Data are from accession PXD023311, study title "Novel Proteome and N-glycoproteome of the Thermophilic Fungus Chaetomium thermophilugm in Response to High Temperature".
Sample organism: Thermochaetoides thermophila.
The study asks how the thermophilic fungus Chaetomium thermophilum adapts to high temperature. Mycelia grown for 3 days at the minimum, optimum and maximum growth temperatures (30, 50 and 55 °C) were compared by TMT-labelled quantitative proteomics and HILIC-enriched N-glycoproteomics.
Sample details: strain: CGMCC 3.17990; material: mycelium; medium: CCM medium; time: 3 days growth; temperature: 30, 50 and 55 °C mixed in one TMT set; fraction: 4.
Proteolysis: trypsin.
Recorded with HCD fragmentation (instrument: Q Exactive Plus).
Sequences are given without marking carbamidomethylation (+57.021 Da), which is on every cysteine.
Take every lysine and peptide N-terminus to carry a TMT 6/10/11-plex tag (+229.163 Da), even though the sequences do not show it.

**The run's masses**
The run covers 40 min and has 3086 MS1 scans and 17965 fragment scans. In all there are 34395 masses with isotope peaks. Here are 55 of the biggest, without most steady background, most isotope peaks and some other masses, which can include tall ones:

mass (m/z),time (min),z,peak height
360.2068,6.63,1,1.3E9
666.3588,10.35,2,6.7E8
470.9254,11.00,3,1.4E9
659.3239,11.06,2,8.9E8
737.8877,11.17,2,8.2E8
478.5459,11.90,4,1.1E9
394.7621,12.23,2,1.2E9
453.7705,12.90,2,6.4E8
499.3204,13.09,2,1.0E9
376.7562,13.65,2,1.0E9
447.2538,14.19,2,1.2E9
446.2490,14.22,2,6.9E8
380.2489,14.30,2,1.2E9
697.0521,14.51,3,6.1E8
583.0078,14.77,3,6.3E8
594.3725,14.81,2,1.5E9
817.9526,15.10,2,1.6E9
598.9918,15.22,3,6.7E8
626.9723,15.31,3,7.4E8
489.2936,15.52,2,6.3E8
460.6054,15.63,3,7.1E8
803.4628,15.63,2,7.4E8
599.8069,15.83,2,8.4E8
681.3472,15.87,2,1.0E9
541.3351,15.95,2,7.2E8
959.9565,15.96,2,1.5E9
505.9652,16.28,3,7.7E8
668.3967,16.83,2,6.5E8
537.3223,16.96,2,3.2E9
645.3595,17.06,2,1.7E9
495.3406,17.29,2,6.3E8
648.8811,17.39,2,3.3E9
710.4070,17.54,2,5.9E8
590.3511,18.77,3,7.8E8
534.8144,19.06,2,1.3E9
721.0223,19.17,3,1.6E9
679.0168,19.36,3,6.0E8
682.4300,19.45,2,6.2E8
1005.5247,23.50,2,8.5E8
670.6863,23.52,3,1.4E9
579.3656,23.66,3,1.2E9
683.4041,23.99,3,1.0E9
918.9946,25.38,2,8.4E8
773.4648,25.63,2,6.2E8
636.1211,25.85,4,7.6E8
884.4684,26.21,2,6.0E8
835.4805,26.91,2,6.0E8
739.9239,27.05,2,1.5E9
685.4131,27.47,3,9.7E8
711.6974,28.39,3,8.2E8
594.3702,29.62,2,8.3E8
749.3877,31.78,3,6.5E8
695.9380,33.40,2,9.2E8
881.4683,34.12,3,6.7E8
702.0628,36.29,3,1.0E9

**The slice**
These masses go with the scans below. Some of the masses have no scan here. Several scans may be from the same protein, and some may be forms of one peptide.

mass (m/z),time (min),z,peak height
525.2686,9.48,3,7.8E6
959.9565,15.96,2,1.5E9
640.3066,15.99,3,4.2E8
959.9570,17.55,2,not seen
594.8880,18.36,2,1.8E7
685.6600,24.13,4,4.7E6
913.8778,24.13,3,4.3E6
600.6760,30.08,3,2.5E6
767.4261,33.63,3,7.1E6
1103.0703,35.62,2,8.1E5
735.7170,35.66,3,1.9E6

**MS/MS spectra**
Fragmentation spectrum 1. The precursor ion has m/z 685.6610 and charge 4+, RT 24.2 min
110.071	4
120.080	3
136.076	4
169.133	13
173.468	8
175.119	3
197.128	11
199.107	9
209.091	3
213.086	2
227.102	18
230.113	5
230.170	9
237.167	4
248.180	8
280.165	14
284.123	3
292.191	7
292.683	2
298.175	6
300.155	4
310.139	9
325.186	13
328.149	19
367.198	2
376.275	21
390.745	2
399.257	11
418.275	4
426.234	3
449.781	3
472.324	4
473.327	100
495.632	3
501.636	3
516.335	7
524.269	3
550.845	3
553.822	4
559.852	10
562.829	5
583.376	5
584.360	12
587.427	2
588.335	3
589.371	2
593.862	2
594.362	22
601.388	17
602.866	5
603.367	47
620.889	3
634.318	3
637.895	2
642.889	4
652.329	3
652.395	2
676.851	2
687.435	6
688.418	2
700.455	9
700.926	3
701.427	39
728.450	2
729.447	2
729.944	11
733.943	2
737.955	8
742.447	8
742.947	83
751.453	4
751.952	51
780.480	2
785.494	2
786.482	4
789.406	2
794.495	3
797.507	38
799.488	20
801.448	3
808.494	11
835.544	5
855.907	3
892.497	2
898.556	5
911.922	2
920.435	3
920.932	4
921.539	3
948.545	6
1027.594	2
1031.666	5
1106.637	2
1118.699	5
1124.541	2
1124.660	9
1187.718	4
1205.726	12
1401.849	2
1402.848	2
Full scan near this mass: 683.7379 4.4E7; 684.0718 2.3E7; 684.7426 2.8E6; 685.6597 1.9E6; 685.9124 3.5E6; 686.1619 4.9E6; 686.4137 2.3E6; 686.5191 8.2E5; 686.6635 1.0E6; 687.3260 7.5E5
Fragment annotation:
376.275 y1
473.327 y2
237.167 y2^2
601.388 y3
700.455 y4
797.507 y5
399.257 y5^2
898.556 y6
449.781 y6^2
1027.594 y7
1124.660 y8
562.829 y8^2
587.427 b1
835.544 b3
418.275 b3^2
1031.666 b5
516.335 b5^2
1118.699 b6
559.852 b6^2
1205.726 b7
603.367 b7^2
1401.849 b9
701.427 b9^2
751.952 b10^2
808.494 b11^2
921.539 b13^2
583.376 y3-18
584.360 y3-17
292.683 y3-17^2
780.480 y5-17
390.745 y5-17^2
1106.637 y8-18
553.822 y8-18^2
550.845 b6-18^2
1187.718 b7-18
594.362 b7-18^2
642.889 b8-18^2
742.947 b10-18^2
799.488 b11-18^2
169.133 PV-28 internal
197.128 PV internal
199.107 TP internal
209.091 PE-18 internal
227.102 PE internal
280.165 TPV-18 internal
298.175 TPV internal
310.139 PET-18 internal
325.186 PVQ internal
328.149 PET internal
426.234 TPVQ internal
524.269 PETPV internal
652.329 PETPVQ internal
120.080 imm(F)
230.170 intact tag
1402.848 b9 13C
Best match: KFTPVSSPVTLPETPVQPK
Probability correct: 0.99
Other possibilities: none close
From: Macro domain-containing protein (CTHT_0030920, G0S469, Chaetomium thermophilum)

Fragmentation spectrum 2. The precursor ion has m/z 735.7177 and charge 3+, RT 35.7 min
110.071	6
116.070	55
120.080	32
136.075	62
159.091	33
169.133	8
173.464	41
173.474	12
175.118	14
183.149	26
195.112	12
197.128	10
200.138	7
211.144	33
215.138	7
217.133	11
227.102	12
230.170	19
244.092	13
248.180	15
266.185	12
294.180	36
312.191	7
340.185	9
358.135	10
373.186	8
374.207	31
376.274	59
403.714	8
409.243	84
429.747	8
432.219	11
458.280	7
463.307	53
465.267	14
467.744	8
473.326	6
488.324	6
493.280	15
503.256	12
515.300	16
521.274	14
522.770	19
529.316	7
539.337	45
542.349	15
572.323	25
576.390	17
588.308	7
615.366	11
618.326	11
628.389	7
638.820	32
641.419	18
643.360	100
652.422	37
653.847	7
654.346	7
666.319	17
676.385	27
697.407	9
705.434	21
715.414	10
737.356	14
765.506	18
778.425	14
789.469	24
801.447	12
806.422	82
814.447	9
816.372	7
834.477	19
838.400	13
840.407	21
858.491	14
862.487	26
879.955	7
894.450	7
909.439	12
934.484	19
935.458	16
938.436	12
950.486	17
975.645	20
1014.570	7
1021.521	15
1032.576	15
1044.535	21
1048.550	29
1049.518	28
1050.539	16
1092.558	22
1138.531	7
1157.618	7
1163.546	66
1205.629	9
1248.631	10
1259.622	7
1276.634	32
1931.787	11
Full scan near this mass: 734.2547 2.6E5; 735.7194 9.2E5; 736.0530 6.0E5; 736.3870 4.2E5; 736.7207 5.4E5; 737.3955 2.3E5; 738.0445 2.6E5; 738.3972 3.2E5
Fragment annotation:
116.070 y1
215.138 y2
312.191 y3
409.243 y4
458.280 b2
572.323 b3
643.360 b4
806.422 b5
934.484 b6
1163.546 b8
1276.634 b9
197.128 y2-18
294.180 y3-18
615.366 a4
778.425 a5
1248.631 a9
358.135 QDN internal
374.207 PLY internal
521.274 PLYF internal
618.326 PLYFP internal
120.080 imm(F)
136.075 imm(Y)
230.170 intact tag
Best match: DINAYQDNIPLYFPPVP
Probability correct: 0.99
Other possibilities: none close
From: Macro domain-containing protein (CTHT_0030920, G0S469, Chaetomium thermophilum)

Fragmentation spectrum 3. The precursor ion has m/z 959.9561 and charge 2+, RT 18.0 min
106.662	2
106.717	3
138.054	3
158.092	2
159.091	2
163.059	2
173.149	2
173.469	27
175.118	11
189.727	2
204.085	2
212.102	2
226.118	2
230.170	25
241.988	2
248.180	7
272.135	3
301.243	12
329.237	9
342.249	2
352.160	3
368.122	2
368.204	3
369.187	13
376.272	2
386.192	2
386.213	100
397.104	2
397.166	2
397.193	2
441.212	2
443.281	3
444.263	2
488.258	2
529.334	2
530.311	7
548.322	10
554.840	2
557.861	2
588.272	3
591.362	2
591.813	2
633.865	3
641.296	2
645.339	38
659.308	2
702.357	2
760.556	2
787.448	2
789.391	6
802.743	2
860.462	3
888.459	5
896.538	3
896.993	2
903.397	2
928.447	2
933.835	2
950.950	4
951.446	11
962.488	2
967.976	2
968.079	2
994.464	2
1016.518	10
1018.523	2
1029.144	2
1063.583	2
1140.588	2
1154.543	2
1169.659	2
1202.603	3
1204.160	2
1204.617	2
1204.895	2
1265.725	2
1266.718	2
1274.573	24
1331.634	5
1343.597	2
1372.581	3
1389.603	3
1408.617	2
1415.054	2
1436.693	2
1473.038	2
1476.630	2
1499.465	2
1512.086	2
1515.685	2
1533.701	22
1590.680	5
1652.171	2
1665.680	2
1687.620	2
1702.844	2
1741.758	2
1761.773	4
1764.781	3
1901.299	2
Fragment annotation:
175.118 y1
386.213 y3
588.272 y5
903.397 y7
1274.573 y11
1389.603 y12
1476.630 y13
1590.680 y14
329.237 b1
443.281 b2
530.311 b3
645.339 b4
702.357 b5
789.391 b6
888.459 b7
1016.518 b8
1202.603 b9
1331.634 b10
1533.701 b12
158.092 y1-17
272.135 y2-17
368.204 y3-18
369.187 y3-17
1372.581 y12-17
1515.685 b12-18
301.243 a1
860.462 a7
950.950 prec-18^2
951.446 prec-17^2
212.102 PN internal
159.091 imm(W)
230.170 intact tag
Best match: VNSN[Deamidated]GSVQWESDPNR
Probability correct: 0.99
Other possibilities: none close
From: Glucoamylase (CTHT_0002240, G0RZA2, Chaetomium thermophilum)

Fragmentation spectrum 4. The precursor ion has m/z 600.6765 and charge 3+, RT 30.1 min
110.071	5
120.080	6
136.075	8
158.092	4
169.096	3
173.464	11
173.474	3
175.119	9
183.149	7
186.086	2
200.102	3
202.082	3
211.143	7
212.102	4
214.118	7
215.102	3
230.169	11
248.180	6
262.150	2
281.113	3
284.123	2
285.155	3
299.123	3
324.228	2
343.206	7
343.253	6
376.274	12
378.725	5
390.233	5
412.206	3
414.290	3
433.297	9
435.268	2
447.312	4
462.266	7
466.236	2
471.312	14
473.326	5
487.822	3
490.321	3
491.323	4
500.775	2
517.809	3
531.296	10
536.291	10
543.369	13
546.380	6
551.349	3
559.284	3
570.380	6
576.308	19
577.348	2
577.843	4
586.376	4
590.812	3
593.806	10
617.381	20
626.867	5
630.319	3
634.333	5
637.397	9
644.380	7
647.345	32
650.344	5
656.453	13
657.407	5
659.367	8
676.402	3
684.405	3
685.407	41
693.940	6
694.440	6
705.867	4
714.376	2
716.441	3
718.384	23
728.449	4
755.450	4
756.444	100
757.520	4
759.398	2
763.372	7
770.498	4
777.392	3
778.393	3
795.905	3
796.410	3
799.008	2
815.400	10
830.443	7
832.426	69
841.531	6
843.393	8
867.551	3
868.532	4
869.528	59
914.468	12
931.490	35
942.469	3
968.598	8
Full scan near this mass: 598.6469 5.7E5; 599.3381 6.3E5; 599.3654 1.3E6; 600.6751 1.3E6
Fragment annotation:
175.119 y1
462.266 y4
576.308 y5
647.345 y6
718.384 y7
832.426 y8
931.490 y9
343.253 b1
471.312 b2
570.380 b3
685.407 b4
756.444 b5
869.528 b6
968.598 b7
158.092 y1-17
559.284 y5-17
630.319 y6-17
815.400 y8-17
914.468 y9-17
728.449 a5
841.531 a6
186.086 NA internal
202.082 NS internal
214.118 VN internal
215.102 VD internal
285.155 VNA internal
230.169 intact tag
Best match: IQVDAIVNAANSSLR
Probability correct: 0.99
Other possibilities: none close
From: Macro domain-containing protein (CTHT_0030920, G0S469, Chaetomium thermophilum)

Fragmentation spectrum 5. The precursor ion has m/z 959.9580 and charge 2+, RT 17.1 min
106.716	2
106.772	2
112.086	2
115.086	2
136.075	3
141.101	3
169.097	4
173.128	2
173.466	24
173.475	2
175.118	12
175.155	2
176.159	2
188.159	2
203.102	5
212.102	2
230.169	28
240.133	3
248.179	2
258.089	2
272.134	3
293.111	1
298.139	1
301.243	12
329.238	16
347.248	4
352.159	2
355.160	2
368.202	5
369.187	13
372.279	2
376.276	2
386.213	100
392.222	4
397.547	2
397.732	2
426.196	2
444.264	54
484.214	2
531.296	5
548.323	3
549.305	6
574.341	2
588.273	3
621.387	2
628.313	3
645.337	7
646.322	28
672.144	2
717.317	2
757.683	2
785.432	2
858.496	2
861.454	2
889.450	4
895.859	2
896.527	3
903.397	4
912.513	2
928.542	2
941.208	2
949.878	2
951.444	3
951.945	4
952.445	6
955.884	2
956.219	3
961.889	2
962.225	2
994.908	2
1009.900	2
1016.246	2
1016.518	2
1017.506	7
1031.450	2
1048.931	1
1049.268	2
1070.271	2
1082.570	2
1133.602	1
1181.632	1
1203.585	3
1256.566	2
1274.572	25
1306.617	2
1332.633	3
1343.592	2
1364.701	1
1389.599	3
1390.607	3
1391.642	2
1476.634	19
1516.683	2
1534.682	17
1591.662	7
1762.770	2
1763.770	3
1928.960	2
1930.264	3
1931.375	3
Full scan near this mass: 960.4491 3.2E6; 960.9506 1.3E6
Same precursor as scan 3. A modification may sit on another residue here, which would move the fragments between the two sites. The peaks in common include that scan's b1, b4, b8, y1, y3, y5, y7 and y11.
Fragment annotation:
175.118 y1
386.213 y3
588.273 y5
717.317 y6
903.397 y7
1031.450 y8
1274.572 y11
329.238 b1
444.264 b2
531.296 b3
645.337 b4
1016.518 b8
272.134 y2-17
368.202 y3-18
369.187 y3-17
484.214 y4-17
1256.566 y11-18
628.313 b4-17
1516.683 b12-17
301.243 a1
951.444 prec-17^2
212.102 PN internal
112.086 imm(R-17)
230.169 intact tag
951.945 prec-17^2 13C
952.445 prec-17^2 13C2
Best match: VN[Deamidated]SNGSVQWESDPNR
Probability correct: 0.60
Other possibilities: VNSN[Deamidated]GSVQWESDPNR 0.40
From: Glucoamylase (CTHT_0002240, G0RZA2, Chaetomium thermophilum)

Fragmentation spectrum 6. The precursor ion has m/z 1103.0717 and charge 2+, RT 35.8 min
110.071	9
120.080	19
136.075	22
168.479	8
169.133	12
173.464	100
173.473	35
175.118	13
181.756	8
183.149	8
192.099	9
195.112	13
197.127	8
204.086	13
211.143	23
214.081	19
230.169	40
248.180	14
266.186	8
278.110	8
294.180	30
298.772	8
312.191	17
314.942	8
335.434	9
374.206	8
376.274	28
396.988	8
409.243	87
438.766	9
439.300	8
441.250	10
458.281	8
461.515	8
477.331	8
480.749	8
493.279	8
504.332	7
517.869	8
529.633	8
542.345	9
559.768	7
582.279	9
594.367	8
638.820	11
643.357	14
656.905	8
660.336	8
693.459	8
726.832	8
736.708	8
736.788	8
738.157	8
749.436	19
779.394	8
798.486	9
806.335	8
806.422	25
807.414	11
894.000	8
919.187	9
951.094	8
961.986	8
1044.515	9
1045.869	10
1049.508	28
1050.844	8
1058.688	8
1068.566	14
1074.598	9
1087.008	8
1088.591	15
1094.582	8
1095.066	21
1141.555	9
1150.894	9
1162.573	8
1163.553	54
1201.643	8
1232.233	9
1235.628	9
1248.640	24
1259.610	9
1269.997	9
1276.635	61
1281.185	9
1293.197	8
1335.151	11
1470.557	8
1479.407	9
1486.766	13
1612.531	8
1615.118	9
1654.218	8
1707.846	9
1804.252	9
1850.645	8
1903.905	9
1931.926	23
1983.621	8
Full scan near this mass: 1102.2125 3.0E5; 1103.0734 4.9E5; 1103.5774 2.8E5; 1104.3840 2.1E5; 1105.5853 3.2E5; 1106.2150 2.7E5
Same neutral mass as scan 2, in a different charge state and at about the same time. Recurring here: scan 2's b2, b4, b5, b8, b9, y3 and y4.
Fragment annotation:
312.191 y3
409.243 y4
458.281 b2
643.357 b4
806.422 b5
1049.508 b7
1163.553 b8
1276.635 b9
1486.766 b11
197.127 y2-18
294.180 y3-18
1259.610 b9-17
1248.640 a9
374.206 PLY internal
441.250 FPPV internal
120.080 imm(F)
136.075 imm(Y)
230.169 intact tag
Best match: DINAYQDNIPLYFPPVP
Probability correct: 0.99
Other possibilities: none close
From: Macro domain-containing protein (CTHT_0030920, G0S469, Chaetomium thermophilum)

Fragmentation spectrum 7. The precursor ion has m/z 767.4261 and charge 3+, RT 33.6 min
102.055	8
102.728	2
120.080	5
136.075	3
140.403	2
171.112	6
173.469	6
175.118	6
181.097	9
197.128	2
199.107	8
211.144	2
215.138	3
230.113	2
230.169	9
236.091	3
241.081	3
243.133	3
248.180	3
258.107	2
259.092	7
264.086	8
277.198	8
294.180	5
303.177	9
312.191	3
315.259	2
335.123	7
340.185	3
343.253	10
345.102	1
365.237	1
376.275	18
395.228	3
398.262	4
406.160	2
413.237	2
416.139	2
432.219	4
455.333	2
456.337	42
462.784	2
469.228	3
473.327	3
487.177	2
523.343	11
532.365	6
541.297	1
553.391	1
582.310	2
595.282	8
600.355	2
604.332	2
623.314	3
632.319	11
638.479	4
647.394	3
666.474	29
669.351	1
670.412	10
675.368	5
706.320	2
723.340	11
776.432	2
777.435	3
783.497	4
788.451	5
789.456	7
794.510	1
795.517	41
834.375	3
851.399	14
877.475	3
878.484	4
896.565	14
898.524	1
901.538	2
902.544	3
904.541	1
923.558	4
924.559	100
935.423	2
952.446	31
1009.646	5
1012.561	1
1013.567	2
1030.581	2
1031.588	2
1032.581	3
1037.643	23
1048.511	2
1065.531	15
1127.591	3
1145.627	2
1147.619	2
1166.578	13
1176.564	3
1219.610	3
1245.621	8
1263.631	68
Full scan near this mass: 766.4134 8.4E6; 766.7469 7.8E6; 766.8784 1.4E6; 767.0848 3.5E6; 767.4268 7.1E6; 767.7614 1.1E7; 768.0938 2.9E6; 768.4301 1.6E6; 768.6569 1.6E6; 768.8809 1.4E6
Fragment annotation:
175.118 y1
303.177 y2
432.219 y3
595.282 y4
723.340 y5
851.399 y6
952.446 y7
1065.531 y8
1166.578 y9
1263.631 y10
632.319 y10^2
343.253 b1
456.337 b2
553.391 b3
666.474 b4
795.517 b5
924.559 b6
1037.643 b7
706.320 y5-17
834.375 y6-17
935.423 y7-17
1048.511 y8-17
1245.621 y10-18
623.314 y10-18^2
315.259 a1
638.479 a4
896.565 a6
1009.646 a7
171.112 PT-28 internal
181.097 PT-18 internal
197.128 TL-18 internal
199.107 PT internal
211.144 LP internal
215.138 TL internal
230.113 TQ internal
241.081 EE-18 internal
243.133 LE internal
258.107 EQ internal
259.092 EE internal
294.180 IPT-18 internal
312.191 IPT internal
340.185 PLE internal
413.237 PTLT internal
469.228 PLEE internal
541.297 PTLTQ internal
582.310 PLEEI internal
669.351 PTLTQQ internal
102.055 imm(E)
136.075 imm(Y)
230.169 intact tag
Best match: ILPLEEIPTLTQQYEQR
Probability correct: 0.99
Other possibilities: none close
From: Macro domain-containing protein (CTHT_0030920, G0S469, Chaetomium thermophilum)

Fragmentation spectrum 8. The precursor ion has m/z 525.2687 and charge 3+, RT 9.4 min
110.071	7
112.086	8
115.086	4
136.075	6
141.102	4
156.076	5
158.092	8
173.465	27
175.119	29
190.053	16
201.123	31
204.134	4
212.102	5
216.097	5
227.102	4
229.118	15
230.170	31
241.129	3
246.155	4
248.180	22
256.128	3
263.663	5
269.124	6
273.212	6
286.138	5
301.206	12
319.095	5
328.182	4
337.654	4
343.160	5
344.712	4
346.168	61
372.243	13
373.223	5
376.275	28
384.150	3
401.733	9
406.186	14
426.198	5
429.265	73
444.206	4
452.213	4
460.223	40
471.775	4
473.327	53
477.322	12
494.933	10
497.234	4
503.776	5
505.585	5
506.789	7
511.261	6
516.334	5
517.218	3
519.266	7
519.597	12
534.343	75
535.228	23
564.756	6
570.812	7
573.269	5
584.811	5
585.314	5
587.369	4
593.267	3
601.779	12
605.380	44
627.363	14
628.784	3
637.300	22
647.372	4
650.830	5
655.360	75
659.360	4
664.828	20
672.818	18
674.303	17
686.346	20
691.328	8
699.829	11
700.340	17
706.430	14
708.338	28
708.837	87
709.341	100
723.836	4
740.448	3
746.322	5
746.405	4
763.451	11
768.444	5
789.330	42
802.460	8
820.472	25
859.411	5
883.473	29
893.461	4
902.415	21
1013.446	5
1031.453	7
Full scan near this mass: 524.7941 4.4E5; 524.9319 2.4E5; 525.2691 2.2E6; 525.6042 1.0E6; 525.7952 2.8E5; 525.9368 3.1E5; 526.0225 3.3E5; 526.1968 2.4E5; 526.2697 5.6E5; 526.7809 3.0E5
Fragment annotation:
175.119 y1
246.155 y2
406.186 y3
535.228 y4
691.328 y5
346.168 y5^2
460.223 y7^2
573.269 y9^2
601.779 y10^2
637.300 y11^2
301.206 b1
372.243 b2
429.265 b3
655.360 b5
768.444 b6
883.473 b7
584.811 b9^2
664.828 b10^2
700.340 b11^2
158.092 y1-17
517.218 y4-18
674.303 y5-17
337.654 y5-17^2
789.330 y6-17
902.415 y7-17
1031.453 y8-17
564.756 y9-17^2
593.267 y10-17^2
628.784 y11-17^2
273.212 a1
627.363 a5
740.448 a6
519.266 prec-18^3
519.597 prec-17^3
112.086 imm(R-17)
230.170 intact tag
585.314 b9^2 13C
Best match: AAGPELDRECAR
Probability correct: 0.99
Other possibilities: none close
From: Macro domain-containing protein (CTHT_0030920, G0S469, Chaetomium thermophilum)

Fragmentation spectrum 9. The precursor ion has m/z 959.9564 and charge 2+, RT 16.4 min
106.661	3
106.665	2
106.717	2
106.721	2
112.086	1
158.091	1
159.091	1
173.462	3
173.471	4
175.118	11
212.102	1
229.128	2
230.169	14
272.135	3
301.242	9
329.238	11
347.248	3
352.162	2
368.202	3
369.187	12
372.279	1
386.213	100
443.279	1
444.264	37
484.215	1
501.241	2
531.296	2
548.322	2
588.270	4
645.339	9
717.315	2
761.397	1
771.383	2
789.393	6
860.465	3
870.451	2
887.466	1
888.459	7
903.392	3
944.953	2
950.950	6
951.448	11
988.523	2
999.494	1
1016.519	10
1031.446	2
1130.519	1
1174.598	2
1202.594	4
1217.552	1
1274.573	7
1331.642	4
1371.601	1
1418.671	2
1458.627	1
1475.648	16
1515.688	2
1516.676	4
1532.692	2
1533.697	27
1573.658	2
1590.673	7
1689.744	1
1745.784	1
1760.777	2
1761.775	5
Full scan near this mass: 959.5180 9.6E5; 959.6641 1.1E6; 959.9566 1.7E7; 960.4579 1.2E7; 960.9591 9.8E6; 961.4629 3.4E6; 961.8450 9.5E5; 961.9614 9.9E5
Same precursor as scan 3, but 2 min earlier. A modification may sit on another residue here, which would move the fragments between the two sites. The peaks in common include that scan's b10, b12, y1, y3, y5, y7, y11 and y14.
Fragment annotation:
175.118 y1
386.213 y3
501.241 y4
588.270 y5
717.315 y6
903.392 y7
1031.446 y8
1130.519 y9
1217.552 y10
1274.573 y11
1475.648 y13
1590.673 y14
329.238 b1
444.264 b2
531.296 b3
645.339 b4
789.393 b6
888.459 b7
1016.519 b8
1202.594 b9
1331.642 b10
1418.671 b11
1533.697 b12
158.091 y1-17
272.135 y2-17
368.202 y3-18
369.187 y3-17
484.215 y4-17
1458.627 y13-17
1573.658 y14-17
771.383 b6-18
870.451 b7-18
999.494 b8-17
1515.688 b12-18
1516.676 b12-17
301.242 a1
761.397 a6
860.465 a7
988.523 a8
1174.598 a9
950.950 prec-18^2
951.448 prec-17^2
212.102 PN internal
112.086 imm(R-17)
159.091 imm(W)
230.169 intact tag
Best match: VN[Deamidated]SNGSVQWESDPNR
Probability correct: 0.99
Other possibilities: none close
From: Glucoamylase (CTHT_0002240, G0RZA2, Chaetomium thermophilum)

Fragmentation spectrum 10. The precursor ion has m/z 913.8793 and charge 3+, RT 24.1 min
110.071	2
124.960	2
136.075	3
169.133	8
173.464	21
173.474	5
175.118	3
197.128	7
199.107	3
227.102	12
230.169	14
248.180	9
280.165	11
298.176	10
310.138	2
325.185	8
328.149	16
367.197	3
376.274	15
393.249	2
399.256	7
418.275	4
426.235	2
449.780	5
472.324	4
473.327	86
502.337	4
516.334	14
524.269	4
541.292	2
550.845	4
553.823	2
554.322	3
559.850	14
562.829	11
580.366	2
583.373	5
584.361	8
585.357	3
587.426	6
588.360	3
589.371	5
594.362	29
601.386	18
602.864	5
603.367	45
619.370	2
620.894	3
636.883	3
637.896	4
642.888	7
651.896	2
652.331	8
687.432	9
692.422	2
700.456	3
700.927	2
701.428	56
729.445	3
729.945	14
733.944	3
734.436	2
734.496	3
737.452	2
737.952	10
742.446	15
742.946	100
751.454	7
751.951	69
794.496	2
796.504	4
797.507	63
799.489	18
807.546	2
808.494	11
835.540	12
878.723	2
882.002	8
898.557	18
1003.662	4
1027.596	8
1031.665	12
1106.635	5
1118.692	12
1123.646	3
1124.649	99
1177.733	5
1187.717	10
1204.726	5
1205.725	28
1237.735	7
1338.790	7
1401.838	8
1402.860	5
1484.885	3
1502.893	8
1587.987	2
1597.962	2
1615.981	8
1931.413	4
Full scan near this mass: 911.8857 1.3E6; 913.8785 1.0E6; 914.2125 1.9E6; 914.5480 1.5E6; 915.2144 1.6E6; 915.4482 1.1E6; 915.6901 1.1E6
The same neutral mass as scan 1, at another charge and at about the same time. Shared peaks include scan 1's y4, y5, y5^2, y6, y6^2, y7, y8 and y8^2.
Fragment annotation:
376.274 y1
473.327 y2
601.386 y3
700.456 y4
797.507 y5
399.256 y5^2
898.557 y6
449.780 y6^2
1027.596 y7
1124.649 y8
562.829 y8^2
1237.735 y9
619.370 y9^2
1338.790 y10
587.426 b1
734.496 b2
835.540 b3
418.275 b3^2
1031.665 b5
516.334 b5^2
1118.692 b6
559.850 b6^2
1205.725 b7
603.367 b7^2
651.896 b8^2
1401.838 b9
701.428 b9^2
1502.893 b10
751.951 b10^2
1615.981 b11
808.494 b11^2
583.373 y3-18
584.361 y3-17
1106.635 y8-18
553.823 y8-18^2
550.845 b6-18^2
1187.717 b7-18
594.362 b7-18^2
642.888 b8-18^2
692.422 b9-18^2
1484.885 b10-18
742.946 b10-18^2
1597.962 b11-18
799.489 b11-18^2
807.546 a3
1003.662 a5
1177.733 a7
1587.987 a11
169.133 PV-28 internal
197.128 PV internal
199.107 TP internal
227.102 PE internal
280.165 TPV-18 internal
298.176 TPV internal
310.138 PET-18 internal
325.185 PVQ internal
328.149 PET internal
426.235 TPVQ internal
524.269 PETPV internal
652.331 PETPVQ internal
230.169 intact tag
554.322 y8-18^2 13C
Best match: KFTPVSSPVTLPETPVQPK
Probability correct: 0.99
Other possibilities: none close
From: Macro domain-containing protein (CTHT_0030920, G0S469, Chaetomium thermophilum)

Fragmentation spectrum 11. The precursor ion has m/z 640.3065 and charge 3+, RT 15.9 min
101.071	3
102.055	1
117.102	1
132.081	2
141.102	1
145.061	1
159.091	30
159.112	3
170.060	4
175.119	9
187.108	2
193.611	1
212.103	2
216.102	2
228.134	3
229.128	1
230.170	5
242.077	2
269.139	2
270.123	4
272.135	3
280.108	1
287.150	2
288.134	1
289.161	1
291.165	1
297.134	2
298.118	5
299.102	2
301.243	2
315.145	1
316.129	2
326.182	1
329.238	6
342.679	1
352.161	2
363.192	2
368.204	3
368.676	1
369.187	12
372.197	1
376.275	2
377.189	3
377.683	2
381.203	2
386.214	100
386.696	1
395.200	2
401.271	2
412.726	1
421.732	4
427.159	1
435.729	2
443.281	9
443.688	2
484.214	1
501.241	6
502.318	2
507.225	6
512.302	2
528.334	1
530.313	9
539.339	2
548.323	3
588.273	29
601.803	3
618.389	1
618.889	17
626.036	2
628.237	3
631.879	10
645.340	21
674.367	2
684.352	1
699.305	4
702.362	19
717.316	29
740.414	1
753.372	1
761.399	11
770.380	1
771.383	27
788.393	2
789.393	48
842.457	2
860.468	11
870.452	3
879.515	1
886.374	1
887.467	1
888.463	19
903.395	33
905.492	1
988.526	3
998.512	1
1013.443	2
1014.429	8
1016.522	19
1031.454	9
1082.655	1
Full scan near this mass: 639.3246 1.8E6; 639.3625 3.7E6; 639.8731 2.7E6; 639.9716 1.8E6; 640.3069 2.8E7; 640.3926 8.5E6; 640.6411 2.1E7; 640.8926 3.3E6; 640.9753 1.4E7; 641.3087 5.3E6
The same neutral mass as scan 3, in a different charge state, but 2 min earlier. Shared peaks include that scan's b5, b6, b7, b8, y1, y3, y5 and y7.
Fragment annotation:
175.119 y1
289.161 y2
386.214 y3
193.611 y3^2
501.241 y4
588.273 y5
717.316 y6
903.395 y7
1031.454 y8
329.238 b1
443.281 b2
530.313 b3
645.340 b4
702.362 b5
789.393 b6
888.463 b7
1016.522 b8
272.135 y2-17
368.204 y3-18
369.187 y3-17
484.214 y4-17
699.305 y6-18
886.374 y7-17
443.688 y7-17^2
1013.443 y8-18
1014.429 y8-17
507.225 y8-18^2
512.302 b3-18
684.352 b5-18
771.383 b6-18
870.452 b7-18
998.512 b8-18
301.243 a1
502.318 a3
674.367 a5
761.399 a6
860.468 a7
988.526 a8
145.061 GS internal
159.112 SV-28 internal
187.108 SV internal
212.103 PN internal
228.134 VQ internal
287.150 QW-28 internal
288.134 WE-28 internal
298.118 WE-18 internal
315.145 QW internal
316.129 WE internal
101.071 imm(Q)
102.055 imm(E)
159.091 imm(W)
230.170 intact tag
Best match: VNSN[Deamidated]GSVQWESDPNR
Probability correct: 0.99
Other possibilities: none close
From: Glucoamylase (CTHT_0002240, G0RZA2, Chaetomium thermophilum)

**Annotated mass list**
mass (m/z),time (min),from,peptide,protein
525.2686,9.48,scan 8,AAGPELDRECAR,Macro domain-containing protein (G0S469)
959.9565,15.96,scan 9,VN[Deamidated]SNGSVQWESDPNR,Glucoamylase (G0RZA2)
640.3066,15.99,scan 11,VNSN[Deamidated]GSVQWESDPNR,Glucoamylase (G0RZA2)
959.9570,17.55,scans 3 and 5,VNSN[Deamidated]GSVQWESDPNR,Glucoamylase (G0RZA2)
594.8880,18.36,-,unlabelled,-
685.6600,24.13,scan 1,KFTPVSSPVTLPETPVQPK,Macro domain-containing protein (G0S469)
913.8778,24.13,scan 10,KFTPVSSPVTLPETPVQPK,Macro domain-containing protein (G0S469)
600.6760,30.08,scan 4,IQVDAIVNAANSSLR,Macro domain-containing protein (G0S469)
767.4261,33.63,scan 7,ILPLEEIPTLTQQYEQR,Macro domain-containing protein (G0S469)
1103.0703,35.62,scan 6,DINAYQDNIPLYFPPVP,Macro domain-containing protein (G0S469)
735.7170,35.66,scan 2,DINAYQDNIPLYFPPVP,Macro domain-containing protein (G0S469)

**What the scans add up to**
- Scans 1, 2, 4, 6, 7, 8 and 10: 5 peptides of Macro domain-containing protein (CTHT_0030920, G0S469, Chaetomium thermophilum). These scans cover residues 7-42, 70-84, 96-107 and 219-235 of its 235 residues.